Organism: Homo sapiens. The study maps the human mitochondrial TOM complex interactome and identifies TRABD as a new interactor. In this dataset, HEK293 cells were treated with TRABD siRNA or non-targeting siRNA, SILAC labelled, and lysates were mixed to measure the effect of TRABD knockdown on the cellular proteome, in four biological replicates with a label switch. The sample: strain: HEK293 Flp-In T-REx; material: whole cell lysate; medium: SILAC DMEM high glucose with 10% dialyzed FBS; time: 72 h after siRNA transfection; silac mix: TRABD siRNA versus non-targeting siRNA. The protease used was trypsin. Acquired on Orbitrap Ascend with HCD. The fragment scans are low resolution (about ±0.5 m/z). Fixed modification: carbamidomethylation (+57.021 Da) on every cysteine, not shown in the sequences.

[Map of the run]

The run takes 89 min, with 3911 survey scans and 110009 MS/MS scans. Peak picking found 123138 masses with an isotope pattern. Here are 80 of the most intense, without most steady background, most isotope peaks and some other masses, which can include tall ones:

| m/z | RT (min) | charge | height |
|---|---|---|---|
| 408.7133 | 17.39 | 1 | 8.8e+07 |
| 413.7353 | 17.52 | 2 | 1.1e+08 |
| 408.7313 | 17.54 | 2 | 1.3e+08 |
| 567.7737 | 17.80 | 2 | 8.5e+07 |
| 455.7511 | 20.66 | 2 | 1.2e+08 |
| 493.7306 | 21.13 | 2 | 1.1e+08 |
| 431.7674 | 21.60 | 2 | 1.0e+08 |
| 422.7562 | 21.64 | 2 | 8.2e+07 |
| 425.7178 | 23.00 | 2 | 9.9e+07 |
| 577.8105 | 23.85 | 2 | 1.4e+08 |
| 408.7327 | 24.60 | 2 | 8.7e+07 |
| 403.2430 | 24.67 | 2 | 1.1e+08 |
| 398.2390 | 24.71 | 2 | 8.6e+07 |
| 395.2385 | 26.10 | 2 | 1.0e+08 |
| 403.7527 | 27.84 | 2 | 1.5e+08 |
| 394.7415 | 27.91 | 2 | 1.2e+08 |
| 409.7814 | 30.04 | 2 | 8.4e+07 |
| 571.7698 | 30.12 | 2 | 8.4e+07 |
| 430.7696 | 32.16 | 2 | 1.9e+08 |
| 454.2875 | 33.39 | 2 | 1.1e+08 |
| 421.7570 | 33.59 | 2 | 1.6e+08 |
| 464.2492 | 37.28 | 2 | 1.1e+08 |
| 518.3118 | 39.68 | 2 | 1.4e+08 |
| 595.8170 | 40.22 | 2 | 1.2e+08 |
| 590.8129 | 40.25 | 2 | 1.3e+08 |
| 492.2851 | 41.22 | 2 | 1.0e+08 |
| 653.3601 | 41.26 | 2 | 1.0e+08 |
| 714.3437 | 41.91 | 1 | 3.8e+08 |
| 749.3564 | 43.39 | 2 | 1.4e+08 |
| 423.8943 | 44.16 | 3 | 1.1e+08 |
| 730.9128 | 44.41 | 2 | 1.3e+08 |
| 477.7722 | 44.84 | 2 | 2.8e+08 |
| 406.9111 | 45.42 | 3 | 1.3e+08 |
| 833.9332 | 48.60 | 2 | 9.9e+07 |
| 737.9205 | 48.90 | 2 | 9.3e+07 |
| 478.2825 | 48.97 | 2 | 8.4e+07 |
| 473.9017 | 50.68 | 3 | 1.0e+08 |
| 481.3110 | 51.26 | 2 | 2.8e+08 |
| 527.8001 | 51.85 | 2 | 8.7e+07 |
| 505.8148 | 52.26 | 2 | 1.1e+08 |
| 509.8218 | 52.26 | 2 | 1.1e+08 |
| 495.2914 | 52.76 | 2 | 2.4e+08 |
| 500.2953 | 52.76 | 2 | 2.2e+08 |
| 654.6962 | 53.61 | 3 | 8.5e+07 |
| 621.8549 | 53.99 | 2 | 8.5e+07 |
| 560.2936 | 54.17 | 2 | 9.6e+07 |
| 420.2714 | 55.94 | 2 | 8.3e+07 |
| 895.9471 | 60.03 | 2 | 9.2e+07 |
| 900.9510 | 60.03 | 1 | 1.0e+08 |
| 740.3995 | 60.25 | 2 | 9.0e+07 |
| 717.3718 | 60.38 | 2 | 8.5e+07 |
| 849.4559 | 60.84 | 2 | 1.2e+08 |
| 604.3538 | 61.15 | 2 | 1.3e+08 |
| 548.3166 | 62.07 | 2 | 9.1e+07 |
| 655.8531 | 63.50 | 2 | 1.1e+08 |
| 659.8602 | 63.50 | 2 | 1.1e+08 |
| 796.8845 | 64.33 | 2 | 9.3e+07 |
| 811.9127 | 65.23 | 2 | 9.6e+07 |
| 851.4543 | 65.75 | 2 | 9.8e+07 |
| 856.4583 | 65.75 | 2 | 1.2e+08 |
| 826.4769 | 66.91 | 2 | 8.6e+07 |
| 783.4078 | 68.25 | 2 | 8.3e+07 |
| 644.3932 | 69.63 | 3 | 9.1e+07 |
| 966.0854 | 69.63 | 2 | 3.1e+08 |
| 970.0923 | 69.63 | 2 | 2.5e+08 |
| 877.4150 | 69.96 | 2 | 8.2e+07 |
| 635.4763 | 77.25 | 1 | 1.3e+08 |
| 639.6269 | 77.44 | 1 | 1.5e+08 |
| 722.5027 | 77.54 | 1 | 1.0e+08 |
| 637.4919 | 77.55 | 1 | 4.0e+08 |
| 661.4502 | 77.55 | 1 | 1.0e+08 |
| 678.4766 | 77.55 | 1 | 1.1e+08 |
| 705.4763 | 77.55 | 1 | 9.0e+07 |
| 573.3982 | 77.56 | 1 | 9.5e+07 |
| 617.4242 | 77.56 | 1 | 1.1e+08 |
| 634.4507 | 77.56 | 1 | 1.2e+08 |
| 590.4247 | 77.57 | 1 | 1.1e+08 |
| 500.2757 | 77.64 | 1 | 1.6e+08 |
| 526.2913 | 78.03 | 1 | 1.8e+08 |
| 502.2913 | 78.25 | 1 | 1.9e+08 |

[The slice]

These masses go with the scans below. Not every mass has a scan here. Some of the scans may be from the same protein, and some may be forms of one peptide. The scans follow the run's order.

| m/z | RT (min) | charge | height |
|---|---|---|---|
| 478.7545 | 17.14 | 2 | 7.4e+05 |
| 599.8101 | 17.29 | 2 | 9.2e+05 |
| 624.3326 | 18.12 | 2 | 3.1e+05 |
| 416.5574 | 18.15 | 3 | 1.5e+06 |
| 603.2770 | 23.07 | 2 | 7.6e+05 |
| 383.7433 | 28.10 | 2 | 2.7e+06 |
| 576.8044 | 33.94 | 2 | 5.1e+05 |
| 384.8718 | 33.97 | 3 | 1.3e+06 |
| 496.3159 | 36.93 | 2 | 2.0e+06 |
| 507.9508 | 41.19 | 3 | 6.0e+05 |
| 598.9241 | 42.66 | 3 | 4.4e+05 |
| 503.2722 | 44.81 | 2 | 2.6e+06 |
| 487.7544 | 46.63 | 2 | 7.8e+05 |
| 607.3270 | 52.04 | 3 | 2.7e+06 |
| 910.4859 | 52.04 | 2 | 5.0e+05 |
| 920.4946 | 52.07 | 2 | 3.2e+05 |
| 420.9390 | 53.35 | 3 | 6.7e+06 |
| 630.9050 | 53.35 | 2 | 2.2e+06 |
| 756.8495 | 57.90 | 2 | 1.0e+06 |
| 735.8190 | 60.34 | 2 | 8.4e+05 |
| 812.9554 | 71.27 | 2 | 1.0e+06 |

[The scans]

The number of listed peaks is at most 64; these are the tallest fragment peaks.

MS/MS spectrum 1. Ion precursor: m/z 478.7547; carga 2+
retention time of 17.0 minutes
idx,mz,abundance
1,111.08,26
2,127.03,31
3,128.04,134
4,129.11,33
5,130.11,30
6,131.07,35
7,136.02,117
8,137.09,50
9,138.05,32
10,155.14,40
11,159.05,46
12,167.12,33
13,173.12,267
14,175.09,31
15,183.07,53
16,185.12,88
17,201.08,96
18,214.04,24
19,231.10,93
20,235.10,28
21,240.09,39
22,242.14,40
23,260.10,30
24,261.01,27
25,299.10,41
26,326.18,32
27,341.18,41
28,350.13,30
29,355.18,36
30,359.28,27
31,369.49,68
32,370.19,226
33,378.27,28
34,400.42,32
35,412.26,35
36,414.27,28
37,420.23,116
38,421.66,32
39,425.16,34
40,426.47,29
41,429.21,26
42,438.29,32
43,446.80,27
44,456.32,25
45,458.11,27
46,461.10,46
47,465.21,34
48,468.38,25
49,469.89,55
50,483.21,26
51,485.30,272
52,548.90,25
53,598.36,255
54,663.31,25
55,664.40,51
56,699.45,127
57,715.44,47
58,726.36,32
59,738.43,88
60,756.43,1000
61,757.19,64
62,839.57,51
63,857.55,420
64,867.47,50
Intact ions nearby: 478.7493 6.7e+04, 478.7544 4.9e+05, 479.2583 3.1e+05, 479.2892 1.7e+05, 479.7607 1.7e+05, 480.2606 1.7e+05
Putative peptide: VTGTLDANR[+10.0083]
Probability correct: 0.99
Protein: Fascin (FSCN1, Q16658)
What each peak is: 756.43 y7 | 857.55 y8 | 485.30 y4 | 173.12 a2 | 598.36 y5 | 370.19 y3 | 699.45 y6 | 420.23 y8-H2O++ | 201.08 b2 | 738.43 y7-H2O | 185.12 y1 | 183.07 b2-H2O | 341.18 b4-H2O | 240.09 b3-H2O | 167.12 y1-H2O | 359.28 b4

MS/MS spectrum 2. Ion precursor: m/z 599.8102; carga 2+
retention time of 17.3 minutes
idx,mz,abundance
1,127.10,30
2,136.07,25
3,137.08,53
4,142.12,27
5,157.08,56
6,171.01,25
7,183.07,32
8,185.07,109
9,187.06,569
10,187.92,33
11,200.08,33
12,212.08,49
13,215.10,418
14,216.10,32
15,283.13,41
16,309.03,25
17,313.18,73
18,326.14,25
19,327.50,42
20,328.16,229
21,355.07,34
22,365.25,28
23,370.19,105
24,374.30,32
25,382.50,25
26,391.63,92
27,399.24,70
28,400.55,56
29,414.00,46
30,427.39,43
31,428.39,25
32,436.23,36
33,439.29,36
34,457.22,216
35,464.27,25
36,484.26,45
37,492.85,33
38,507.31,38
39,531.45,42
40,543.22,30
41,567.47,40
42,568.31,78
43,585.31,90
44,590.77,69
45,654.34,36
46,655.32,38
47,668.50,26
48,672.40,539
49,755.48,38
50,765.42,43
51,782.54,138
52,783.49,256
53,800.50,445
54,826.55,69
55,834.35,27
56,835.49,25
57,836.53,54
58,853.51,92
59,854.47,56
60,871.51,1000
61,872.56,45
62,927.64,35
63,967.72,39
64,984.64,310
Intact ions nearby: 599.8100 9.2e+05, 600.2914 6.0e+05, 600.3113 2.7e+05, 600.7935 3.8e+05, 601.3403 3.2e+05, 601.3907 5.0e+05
Putative peptide: DVIAQSQSGTGK[+8.0142]
Probability correct: 0.99
Protein: Eukaryotic initiation factor 4A-III (EIF4A3, P38919)
What each peak is: 871.51 y9 | 187.06 a2 | 672.40 y7 | 800.50 y8 | 215.10 b2 | 984.64 y10 | 328.16 b3 | 457.22 y5 | 370.19 y4 | 391.63 y8-H2O++ | 853.51 y9-H2O | 585.31 y6 | 568.31 y6-NH3 | 313.18 y3 | 399.24 b4 | 137.08 y1-H2O | 212.08 y2 | 872.56 y9 M+1 | 655.32 y7-NH3 | 439.29 y5-H2O | 436.23 y9++ | 654.34 y7-H2O

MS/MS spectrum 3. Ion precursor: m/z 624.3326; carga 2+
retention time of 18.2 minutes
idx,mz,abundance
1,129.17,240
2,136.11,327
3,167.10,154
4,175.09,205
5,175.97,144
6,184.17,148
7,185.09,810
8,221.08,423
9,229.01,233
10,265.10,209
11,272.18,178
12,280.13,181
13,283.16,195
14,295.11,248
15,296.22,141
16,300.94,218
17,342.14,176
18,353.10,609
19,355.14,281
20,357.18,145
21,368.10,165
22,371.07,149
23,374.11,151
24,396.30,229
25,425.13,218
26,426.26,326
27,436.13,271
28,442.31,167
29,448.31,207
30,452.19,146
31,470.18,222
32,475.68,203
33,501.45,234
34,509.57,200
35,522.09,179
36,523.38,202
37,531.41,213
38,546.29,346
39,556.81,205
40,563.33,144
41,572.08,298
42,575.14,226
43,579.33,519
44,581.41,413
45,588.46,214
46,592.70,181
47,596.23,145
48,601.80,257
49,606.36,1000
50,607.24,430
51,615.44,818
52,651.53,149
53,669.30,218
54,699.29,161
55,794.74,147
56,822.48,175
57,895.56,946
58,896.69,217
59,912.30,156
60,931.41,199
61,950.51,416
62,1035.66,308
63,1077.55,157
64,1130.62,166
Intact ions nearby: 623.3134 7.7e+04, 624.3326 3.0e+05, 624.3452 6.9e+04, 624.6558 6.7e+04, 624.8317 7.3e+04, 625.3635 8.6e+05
Putative peptide: VSR[+10.0083]PENEQLR[+10.0083]
Probability correct: 0.99
Protein: Protein LSM14 homolog A (LSM14A, Q8ND56)
What each peak is: 895.56 y7 | 615.44 precursor-H2O++ | 185.09 y1 | 353.10 b3 | 579.33 b5 | 950.51 b8 | 426.26 y3 | 669.30 y5 | 896.69 y7 M+1 | 531.41 y8++ | 448.31 y7++ | 280.13 y2-H2O | 822.48 b7 | 1130.62 y9-H2O | 167.10 y1-H2O

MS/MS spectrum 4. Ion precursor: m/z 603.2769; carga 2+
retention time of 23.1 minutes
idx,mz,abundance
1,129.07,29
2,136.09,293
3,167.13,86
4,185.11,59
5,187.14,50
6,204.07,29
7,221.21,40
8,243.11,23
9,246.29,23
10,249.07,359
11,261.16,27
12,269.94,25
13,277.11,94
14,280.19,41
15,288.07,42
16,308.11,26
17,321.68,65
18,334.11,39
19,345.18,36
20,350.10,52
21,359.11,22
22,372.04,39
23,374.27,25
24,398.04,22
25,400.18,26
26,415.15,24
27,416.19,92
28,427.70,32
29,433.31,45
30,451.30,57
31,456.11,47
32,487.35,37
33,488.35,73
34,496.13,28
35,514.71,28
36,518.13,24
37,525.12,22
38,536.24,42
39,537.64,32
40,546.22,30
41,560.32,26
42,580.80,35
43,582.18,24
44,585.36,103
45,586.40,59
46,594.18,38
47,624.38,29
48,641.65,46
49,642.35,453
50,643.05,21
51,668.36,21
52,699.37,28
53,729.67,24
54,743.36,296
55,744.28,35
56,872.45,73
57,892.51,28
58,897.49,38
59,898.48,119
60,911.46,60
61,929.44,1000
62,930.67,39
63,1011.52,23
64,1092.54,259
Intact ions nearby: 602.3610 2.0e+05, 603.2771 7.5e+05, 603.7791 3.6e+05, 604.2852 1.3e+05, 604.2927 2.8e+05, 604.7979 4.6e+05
Putative peptide: IYGETPEACR[+10.0083]
Probability correct: 0.99
Protein: RNA-binding protein FXR2 (FXR2, P51116)
What each peak is: 929.44 y8 | 642.35 y5 | 249.07 a2 | 743.36 y6 | 136.09 immonium Y | 1092.54 y9 | 277.11 b2 | 416.19 y3 | 167.13 y1-H2O | 872.45 y7 | 321.68 y5++ | 911.46 y8-H2O | 185.11 y1 | 334.11 b3 | 345.18 y2 | 744.28 y6 M+1 | 546.22 b5-H2O | 624.38 y5-H2O

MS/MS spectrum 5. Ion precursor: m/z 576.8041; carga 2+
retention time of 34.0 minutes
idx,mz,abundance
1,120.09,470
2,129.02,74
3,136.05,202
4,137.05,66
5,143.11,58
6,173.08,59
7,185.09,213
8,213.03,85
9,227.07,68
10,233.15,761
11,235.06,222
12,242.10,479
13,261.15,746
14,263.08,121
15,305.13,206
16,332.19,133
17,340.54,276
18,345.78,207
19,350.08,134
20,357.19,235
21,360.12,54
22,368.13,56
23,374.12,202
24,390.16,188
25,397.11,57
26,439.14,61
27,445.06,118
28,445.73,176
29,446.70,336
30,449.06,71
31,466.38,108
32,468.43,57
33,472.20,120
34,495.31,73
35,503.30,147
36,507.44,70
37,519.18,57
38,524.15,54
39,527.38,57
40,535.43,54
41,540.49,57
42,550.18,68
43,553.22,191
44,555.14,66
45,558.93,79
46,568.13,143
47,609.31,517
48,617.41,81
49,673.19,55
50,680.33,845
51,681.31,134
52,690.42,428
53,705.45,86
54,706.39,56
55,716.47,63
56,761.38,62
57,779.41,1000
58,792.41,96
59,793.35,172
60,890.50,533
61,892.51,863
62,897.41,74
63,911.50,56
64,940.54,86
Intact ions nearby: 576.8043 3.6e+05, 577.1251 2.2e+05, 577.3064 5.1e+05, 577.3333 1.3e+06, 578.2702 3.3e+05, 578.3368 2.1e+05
Putative peptide: FLIVAHDDGR[+10.0083]
Probability correct: 0.99
Protein: Fascin (FSCN1, Q16658)
What each peak is: 779.41 y7 | 892.51 y8 | 680.33 y6 | 233.15 a2 | 261.15 b2 | 609.31 y5 | 242.10 y2 | 446.70 y8++ | 357.19 y3 | 185.09 y1 | 305.13 y5++ | 374.12 b3 | 390.16 y7++ | 503.30 y9++ | 568.13 precursor-H2O++ | 681.31 y6 M+1 | 472.20 y4 | 940.54 a9 | 761.38 y7-H2O | 527.38 b5-NH3 | 911.50 b8

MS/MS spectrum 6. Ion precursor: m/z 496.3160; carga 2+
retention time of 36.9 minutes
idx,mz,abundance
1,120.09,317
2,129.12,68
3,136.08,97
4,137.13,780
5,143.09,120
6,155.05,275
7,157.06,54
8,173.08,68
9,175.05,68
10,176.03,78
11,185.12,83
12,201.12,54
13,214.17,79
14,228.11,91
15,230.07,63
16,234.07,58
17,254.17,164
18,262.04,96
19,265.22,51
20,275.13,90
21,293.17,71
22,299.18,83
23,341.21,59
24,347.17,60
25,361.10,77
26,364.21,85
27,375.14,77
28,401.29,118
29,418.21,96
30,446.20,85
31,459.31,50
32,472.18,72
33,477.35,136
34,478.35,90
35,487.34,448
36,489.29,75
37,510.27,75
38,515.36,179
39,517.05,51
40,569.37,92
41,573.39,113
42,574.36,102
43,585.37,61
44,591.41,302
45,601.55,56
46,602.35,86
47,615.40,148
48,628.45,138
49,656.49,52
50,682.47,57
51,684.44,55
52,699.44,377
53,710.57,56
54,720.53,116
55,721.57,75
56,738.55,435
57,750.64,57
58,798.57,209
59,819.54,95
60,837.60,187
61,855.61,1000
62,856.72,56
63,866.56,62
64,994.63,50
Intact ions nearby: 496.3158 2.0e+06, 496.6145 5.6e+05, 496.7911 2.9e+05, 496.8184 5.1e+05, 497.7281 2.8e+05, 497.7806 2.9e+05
Putative peptide: K[+8.0142]GVAINFVK[+8.0142]
Probability correct: 0.99
Protein: Eukaryotic initiation factor 4A-III (EIF4A3, P38919)
What each peak is: 855.61 y8 | 137.13 y1-H2O | 487.34 precursor-H2O++ | 738.55 b7 | 699.44 y6 | 120.09 immonium F | 591.41 b6 | 155.05 y1 | 798.57 y7 | 837.60 b8 | 515.36 y4 | 254.17 y2 | 628.45 y5 | 477.35 b5 | 401.29 y3 | 720.53 b7-H2O | 573.39 b6-H2O | 819.54 b8-H2O | 275.13 b3-H2O | 364.21 b4 | 293.17 b3 | 347.17 b4-NH3 | 682.47 y6-NH3 | 710.57 a7 | 856.72 y8 M+1 | 265.22 a3 | 459.31 b5-H2O

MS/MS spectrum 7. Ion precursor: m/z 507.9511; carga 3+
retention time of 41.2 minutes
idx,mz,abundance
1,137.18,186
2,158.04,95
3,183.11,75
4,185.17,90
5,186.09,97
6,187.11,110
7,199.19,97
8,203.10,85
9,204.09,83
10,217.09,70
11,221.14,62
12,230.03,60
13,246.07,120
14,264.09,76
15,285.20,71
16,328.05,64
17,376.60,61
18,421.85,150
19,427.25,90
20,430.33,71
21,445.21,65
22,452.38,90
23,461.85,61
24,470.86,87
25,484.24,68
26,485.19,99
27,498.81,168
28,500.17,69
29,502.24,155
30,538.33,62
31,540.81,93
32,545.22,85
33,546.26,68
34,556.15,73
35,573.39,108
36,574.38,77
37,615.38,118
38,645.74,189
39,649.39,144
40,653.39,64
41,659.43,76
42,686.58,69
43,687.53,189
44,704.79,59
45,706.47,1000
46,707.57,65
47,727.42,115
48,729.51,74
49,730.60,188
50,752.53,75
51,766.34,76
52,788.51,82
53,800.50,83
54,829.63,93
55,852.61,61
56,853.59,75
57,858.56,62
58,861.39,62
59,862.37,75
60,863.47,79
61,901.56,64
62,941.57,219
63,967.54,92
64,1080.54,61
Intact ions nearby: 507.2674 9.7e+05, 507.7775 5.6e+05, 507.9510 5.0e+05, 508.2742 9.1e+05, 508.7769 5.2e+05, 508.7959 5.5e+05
Putative peptide: LTQVLNTHYVAPR[+10.0083]
Probability correct: 0.99
Protein: SWI/SNF-related matrix-associated actin-dependent regulator of chromatin subfamily A member 4 (SMARCA4, P51532) (or a close relative)
What each peak is: 502.24 precursor-H2O+++ | 615.38 y5 | 187.11 a2 | 540.81 y9++ | 967.54 y8 | 185.17 y1 | 427.25 y7++ | 452.38 y4 | 853.59 y7 | 484.24 y8++ | 538.33 b5-NH3 | 1080.54 y9

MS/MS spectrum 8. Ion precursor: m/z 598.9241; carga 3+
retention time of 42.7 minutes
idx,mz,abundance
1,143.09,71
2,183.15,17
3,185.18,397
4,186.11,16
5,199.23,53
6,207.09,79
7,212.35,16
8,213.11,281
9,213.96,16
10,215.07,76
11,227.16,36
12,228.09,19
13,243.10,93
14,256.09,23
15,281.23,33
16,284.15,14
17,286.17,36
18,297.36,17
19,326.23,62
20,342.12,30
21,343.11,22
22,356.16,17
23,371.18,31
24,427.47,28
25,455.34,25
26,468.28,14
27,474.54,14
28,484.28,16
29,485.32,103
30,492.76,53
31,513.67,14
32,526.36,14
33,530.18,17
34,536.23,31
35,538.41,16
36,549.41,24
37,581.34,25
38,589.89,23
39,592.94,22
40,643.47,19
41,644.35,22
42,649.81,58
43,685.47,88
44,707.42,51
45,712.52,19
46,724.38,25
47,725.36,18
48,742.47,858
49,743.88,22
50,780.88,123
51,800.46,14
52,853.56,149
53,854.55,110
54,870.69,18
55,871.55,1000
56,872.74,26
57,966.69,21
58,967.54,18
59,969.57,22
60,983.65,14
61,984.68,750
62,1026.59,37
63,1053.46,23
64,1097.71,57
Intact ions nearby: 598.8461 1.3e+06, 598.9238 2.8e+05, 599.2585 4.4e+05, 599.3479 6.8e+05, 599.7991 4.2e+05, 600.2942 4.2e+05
Putative peptide: SFFDNISCDDNR[+10.0083]ER[+10.0083]
Probability correct: 0.95
Protein: Protein LSM14 homolog A (LSM14A, Q8ND56)
What each peak is: 984.68 y7 | 185.18 y1 | 780.88 y12++ | 207.09 a2 | 492.76 y7++ | 536.23 y8++ | 724.38 b6 | 1053.46 y8-H2O

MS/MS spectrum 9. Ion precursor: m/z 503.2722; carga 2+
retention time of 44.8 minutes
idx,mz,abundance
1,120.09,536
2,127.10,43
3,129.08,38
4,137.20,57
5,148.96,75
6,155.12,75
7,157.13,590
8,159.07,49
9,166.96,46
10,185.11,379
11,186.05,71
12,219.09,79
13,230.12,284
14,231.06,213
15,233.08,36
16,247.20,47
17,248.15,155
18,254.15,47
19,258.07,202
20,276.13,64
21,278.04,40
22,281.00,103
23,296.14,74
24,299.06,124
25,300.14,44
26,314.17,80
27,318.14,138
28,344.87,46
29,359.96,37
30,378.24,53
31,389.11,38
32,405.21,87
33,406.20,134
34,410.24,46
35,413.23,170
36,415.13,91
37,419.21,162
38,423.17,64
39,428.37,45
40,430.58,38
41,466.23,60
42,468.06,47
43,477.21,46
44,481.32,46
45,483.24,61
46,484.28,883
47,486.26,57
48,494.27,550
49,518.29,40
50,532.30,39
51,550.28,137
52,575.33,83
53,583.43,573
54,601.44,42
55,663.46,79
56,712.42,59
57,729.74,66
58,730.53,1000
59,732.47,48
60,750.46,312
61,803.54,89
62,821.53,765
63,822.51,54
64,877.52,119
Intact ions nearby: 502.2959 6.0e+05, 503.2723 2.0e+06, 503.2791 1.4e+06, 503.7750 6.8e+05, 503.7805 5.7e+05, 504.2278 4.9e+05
Putative peptide: QFFVAVER[+10.0083]
Probability correct: 0.99
Protein: Eukaryotic initiation factor 4A-III (EIF4A3, P38919)
What each peak is: 730.53 y6 | 484.28 y4 | 821.53 b7 | 583.43 y5 | 494.27 precursor-H2O++ | 120.09 immonium F | 185.11 y1 | 258.07 b2-H2O | 413.23 y3 | 248.15 a2 | 406.20 b3-NH3 | 877.52 y7 | 803.54 b7-H2O | 405.21 b3-H2O | 575.33 b5-H2O | 314.17 y2 | 296.14 y2-H2O | 423.17 b3 | 276.13 b2 | 466.23 y4-H2O | 712.42 y6-H2O | 822.51 b7 M+1

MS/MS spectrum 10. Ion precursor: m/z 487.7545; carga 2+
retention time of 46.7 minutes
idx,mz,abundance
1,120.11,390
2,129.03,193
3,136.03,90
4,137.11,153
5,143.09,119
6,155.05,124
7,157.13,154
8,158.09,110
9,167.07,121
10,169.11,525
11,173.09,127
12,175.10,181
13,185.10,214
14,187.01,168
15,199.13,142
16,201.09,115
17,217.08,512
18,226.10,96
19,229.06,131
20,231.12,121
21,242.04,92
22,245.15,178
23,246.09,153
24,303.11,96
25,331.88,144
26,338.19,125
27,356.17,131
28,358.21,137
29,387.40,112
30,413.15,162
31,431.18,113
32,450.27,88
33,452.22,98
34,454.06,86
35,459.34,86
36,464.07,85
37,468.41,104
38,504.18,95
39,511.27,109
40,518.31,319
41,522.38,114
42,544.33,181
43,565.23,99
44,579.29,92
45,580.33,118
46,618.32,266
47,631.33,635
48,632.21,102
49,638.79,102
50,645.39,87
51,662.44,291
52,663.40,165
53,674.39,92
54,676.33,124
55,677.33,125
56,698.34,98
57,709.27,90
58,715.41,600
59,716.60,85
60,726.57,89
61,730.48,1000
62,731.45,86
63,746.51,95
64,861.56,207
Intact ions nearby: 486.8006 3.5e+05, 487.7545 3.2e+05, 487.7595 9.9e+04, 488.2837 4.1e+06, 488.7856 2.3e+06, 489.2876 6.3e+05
Putative peptide: LMVSMLDR[+10.0083]
Probability correct: 0.99
Protein: Sorcin (SRI, P30626)
What each peak is: 730.48 y6 | 631.33 y5 | 217.08 a2 | 185.10 y1 | 861.56 y7 | 544.33 y4 | 245.15 b2 | 413.15 y3 or b4-H2O | 431.18 b4 or y7++ | 632.21 y5 M+1 | 731.45 y6 M+1

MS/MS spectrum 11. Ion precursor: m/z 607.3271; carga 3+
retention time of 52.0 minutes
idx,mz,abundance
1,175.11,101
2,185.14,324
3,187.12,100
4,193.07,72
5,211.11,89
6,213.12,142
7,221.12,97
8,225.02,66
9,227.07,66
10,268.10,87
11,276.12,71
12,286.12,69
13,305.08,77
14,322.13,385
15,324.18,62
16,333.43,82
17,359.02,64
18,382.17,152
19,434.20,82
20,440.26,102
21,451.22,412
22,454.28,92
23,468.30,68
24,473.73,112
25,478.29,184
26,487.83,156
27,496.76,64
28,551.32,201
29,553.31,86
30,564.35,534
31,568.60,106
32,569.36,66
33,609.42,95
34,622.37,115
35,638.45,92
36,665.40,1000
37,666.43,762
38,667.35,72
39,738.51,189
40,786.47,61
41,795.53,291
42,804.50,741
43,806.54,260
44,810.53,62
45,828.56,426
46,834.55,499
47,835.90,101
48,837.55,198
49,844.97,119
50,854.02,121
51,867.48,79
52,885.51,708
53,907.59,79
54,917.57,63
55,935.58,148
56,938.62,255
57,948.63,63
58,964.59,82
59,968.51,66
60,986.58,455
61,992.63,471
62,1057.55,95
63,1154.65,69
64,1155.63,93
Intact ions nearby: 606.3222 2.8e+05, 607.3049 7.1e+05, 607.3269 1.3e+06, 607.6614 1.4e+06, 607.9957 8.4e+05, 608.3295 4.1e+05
Putative peptide: LVARPEPATGYTLEFR
Probability correct: 0.99
Protein: Fascin (FSCN1, Q16658)
What each peak is: 665.40 y5 | 804.50 y14++ | 885.51 y7 | 564.35 y4 | 834.55 b8 | 992.63 b10 | 986.58 y8 | 828.56 y6 | 451.22 y3 | 322.13 y2 | 185.14 a2 | 795.53 y14-H2O++ | 487.83 b10-H2O++ | 382.17 b7++ | 935.58 b9 | 213.12 b2 | 854.02 y15++ | 844.97 y15-H2O++ | 440.26 b4 | 175.11 y1 | 1057.55 y9 | 1155.63 b11 | 638.45 a6 | 333.43 y5++ | 434.20 y3-NH3 | 867.48 y7-H2O | 1154.65 y10 | 468.30 b9++ | 968.51 y8-H2O | 496.76 b10++ | 917.57 b9-H2O | 810.53 y6-H2O

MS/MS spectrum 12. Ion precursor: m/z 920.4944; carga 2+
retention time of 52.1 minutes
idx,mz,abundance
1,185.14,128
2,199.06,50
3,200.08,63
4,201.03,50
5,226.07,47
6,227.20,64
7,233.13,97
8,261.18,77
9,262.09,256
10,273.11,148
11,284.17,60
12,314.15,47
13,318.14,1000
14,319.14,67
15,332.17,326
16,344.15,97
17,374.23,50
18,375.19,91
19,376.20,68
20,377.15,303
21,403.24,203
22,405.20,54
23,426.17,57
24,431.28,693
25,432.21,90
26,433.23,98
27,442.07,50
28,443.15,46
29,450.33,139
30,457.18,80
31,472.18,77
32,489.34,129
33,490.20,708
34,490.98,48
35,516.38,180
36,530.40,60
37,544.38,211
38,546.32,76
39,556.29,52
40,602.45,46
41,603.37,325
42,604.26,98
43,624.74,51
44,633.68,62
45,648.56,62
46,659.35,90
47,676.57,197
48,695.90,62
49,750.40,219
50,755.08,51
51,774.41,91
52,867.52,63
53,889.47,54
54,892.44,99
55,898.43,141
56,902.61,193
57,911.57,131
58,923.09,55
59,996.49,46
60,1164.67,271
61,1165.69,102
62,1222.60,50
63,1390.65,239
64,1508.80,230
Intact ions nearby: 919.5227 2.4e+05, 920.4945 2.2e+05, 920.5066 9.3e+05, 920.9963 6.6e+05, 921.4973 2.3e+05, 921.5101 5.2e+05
Putative peptide: LVAR[+10.0083]PEPATGYTLEFR[+10.0083]
Probability correct: 0.99
Protein: Fascin (FSCN1, Q16658)
What each peak is: 332.17 y2 | 1164.67 y10 | 1390.65 y12 | 1508.80 b14 | 676.57 b6 | 450.33 b4 | 911.57 precursor-H2O++ | 185.14 y1 or a2 | 433.23 b4-NH3 | 659.35 b6-NH3 | 695.90 y12++ | 648.56 a6 | 284.17 b3 | 530.40 b5-NH3 | 556.29 y4-H2O | 314.15 y2-H2O | 996.49 y8

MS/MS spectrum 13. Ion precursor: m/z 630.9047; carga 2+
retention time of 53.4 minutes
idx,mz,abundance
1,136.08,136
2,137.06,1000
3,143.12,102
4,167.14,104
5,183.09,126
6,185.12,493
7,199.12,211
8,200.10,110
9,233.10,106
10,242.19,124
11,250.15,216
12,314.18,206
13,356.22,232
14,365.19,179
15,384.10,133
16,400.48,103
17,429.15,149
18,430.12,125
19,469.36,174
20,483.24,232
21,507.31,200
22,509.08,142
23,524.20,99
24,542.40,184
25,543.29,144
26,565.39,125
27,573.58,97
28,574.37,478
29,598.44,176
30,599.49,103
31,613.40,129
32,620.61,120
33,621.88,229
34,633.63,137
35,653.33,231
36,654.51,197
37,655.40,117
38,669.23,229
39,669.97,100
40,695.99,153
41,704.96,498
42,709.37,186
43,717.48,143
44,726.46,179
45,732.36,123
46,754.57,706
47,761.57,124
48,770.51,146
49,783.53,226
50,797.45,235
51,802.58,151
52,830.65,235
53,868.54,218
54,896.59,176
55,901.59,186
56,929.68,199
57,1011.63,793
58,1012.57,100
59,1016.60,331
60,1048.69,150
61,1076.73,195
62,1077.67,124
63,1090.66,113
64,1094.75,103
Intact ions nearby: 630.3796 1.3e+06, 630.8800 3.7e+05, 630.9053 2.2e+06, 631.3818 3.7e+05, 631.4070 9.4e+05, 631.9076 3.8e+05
Putative peptide: LINR[+10.0083]PIIVFR[+10.0083]
Probability correct: 0.99
Protein: Fascin (FSCN1, Q16658)
What each peak is: 754.57 y6 | 185.12 y1 | 574.37 y9++ | 830.65 b7 | 621.88 precursor-H2O++ | 507.31 b4 | 929.68 b8 | 1076.73 b9 | 802.58 a7 | 1048.69 a9 | 717.48 b6 | 1077.67 b9 M+1 | 167.14 y1-H2O

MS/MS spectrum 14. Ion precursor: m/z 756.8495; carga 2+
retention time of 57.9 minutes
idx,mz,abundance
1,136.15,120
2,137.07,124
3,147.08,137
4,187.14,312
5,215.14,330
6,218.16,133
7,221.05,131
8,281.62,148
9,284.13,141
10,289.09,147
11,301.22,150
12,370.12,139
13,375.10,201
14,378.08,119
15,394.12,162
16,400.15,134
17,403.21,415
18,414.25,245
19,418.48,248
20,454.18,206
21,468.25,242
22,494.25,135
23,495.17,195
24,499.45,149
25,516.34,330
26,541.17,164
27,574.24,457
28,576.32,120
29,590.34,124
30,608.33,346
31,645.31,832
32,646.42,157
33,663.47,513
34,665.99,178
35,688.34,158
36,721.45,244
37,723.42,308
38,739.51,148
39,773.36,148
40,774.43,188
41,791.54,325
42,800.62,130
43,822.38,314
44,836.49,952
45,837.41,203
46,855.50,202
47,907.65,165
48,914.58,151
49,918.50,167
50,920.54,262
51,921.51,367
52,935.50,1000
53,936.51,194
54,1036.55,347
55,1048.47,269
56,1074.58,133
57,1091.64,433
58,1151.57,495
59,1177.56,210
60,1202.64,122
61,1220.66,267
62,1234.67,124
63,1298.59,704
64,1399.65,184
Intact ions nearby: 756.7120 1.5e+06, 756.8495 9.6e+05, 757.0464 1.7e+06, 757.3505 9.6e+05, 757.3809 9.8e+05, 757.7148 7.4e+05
Putative peptide: ITFDDYIACCVK[+8.0142]
Probability correct: 0.99
Protein: Sorcin (SRI, P30626)
What each peak is: 645.31 y5 | 1298.59 y10 | 1151.57 y9 | 574.24 y4 | 921.51 y7 | 1036.55 y8 | 215.14 b2 | 187.14 a2 | 414.25 y3 | 1399.65 y11 | 646.42 y5 M+1 | 137.07 y1-H2O | 136.15 immonium Y | 576.32 y9++

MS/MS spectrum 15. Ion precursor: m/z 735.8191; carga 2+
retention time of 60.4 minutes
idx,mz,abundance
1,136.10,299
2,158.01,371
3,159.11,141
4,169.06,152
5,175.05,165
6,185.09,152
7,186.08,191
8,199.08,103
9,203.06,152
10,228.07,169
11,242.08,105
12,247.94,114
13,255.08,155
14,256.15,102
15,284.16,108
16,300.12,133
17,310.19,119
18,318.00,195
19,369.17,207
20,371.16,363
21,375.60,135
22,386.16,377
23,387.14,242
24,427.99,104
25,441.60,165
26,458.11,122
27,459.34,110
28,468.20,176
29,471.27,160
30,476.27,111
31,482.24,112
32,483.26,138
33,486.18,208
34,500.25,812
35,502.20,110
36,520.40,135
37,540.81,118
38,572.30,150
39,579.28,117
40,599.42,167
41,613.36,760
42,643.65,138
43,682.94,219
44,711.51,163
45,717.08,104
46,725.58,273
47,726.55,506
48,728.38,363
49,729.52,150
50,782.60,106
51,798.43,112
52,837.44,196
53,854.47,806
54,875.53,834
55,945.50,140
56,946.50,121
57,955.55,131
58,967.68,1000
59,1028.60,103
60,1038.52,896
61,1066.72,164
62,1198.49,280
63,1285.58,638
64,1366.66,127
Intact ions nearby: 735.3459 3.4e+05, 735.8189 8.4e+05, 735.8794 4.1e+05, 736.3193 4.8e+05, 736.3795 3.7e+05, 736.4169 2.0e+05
Putative peptide: NASCYFDIEWR[+10.0083]
Probability correct: 0.99
Protein: Fascin (FSCN1, Q16658)
What each peak is: 1038.52 y7 | 875.53 y6 | 500.25 y3 | 613.36 y4 | 1285.58 y9 | 726.55 precursor-H2O++ | 158.01 a2 | 371.16 y2 | 728.38 y5 | 136.10 immonium Y | 1198.49 y8 | 186.08 b2 | 255.08 b3-H2O | 169.06 b2-NH3 | 185.09 y1 | 729.52 y5 M+1 | 159.11 immonium W | 483.26 y3-NH3 | 579.28 b5-NH3 | 482.24 y3-H2O

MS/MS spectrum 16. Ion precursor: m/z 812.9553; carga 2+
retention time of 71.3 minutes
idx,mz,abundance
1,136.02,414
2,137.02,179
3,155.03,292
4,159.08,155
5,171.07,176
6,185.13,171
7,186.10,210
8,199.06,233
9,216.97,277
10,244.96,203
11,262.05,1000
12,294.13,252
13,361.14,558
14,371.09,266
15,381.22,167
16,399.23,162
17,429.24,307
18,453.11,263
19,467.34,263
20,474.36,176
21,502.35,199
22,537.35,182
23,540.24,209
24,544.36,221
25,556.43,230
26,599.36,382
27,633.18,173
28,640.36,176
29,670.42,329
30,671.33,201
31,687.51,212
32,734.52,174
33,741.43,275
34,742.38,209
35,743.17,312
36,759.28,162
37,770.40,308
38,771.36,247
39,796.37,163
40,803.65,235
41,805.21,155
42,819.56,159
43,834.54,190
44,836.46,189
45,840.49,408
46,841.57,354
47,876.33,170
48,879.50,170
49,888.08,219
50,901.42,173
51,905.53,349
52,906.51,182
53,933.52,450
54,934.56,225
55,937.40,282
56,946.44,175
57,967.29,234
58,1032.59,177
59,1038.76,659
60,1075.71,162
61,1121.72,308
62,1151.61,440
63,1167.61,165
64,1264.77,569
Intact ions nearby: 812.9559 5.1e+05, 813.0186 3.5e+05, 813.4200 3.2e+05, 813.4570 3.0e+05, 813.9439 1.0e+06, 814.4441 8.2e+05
Putative peptide: FNVLLTTYEYIIK[+8.0142]
Probability correct: 0.99
Protein: SWI/SNF-related matrix-associated actin-dependent regulator of chromatin subfamily A member 4 (SMARCA4, P51532) (or a close relative)
What each peak is: 262.05 b2 | 1264.77 y10 | 361.14 b3 | 1151.61 y9 | 136.02 immonium Y | 670.42 b6-H2O | 155.03 y1 | 937.40 y7 | 544.36 y4 | 244.96 b2-NH3 | 836.46 y6 | 474.36 b4 | 381.22 y3

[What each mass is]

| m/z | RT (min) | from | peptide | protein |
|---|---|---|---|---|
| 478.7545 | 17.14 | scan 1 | VTGTLDANR[+10.0083] | FSCN1 |
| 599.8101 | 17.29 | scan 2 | DVIAQSQSGTGK[+8.0142] | EIF4A3 |
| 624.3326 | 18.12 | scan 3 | VSR[+10.0083]PENEQLR[+10.0083] | LSM14A |
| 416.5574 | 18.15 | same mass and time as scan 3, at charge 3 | VSR[+10.0083]PENEQLR[+10.0083] | LSM14A |
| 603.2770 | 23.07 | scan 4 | IYGETPEACR[+10.0083] | FXR2 |
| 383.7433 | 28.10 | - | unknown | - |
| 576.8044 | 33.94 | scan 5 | FLIVAHDDGR[+10.0083] | FSCN1 |
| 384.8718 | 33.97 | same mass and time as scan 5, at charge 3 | FLIVAHDDGR[+10.0083] | FSCN1 |
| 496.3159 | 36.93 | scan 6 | K[+8.0142]GVAINFVK[+8.0142] | EIF4A3 |
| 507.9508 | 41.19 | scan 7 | LTQVLNTHYVAPR[+10.0083] | SMARCA4 (or a close relative) |
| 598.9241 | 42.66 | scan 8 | SFFDNISCDDNR[+10.0083]ER[+10.0083] | LSM14A |
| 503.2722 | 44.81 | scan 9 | QFFVAVER[+10.0083] | EIF4A3 |
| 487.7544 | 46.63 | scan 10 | LMVSMLDR[+10.0083] | SRI |
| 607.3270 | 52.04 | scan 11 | LVARPEPATGYTLEFR | FSCN1 |
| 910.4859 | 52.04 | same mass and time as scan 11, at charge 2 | LVARPEPATGYTLEFR | FSCN1 |
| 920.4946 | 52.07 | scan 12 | LVAR[+10.0083]PEPATGYTLEFR[+10.0083] | FSCN1 |
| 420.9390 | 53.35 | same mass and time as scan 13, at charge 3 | LINR[+10.0083]PIIVFR[+10.0083] | FSCN1 |
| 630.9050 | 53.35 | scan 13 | LINR[+10.0083]PIIVFR[+10.0083] | FSCN1 |
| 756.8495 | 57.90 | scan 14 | ITFDDYIACCVK[+8.0142] | SRI |
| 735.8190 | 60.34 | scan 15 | NASCYFDIEWR[+10.0083] | FSCN1 |
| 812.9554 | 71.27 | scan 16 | FNVLLTTYEYIIK[+8.0142] | SMARCA4 (or a close relative) |

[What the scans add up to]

- Scans 1, 5, 11, 12, 13 and 15: 5 peptides of Fascin (FSCN1, Q16658). These scans cover residues 91-100, 202-217, 331-341, 380-389 and 400-408 of its 493 residues.
- Scans 2, 6 and 9: 3 peptides of Eukaryotic initiation factor 4A-III (EIF4A3, P38919). These scans cover residues 77-88, 253-260 and 374-382 of its 411 residues.
- Scans 3 and 8: 2 peptides of Protein LSM14 homolog A (LSM14A, Q8ND56). These scans cover residues 244-253 and 368-381 of its 463 residues.
- Scans 7 and 16: 2 peptides of SWI/SNF-related matrix-associated actin-dependent regulator of chromatin subfamily A member 4 (SMARCA4, P51532). These scans cover residues 853-865 and 893-905 of its 1647 residues. Each could also come from a close relative.
- Scans 10 and 14: 2 peptides of Sorcin (SRI, P30626). These scans cover residues 77-84 and 154-165 of its 198 residues.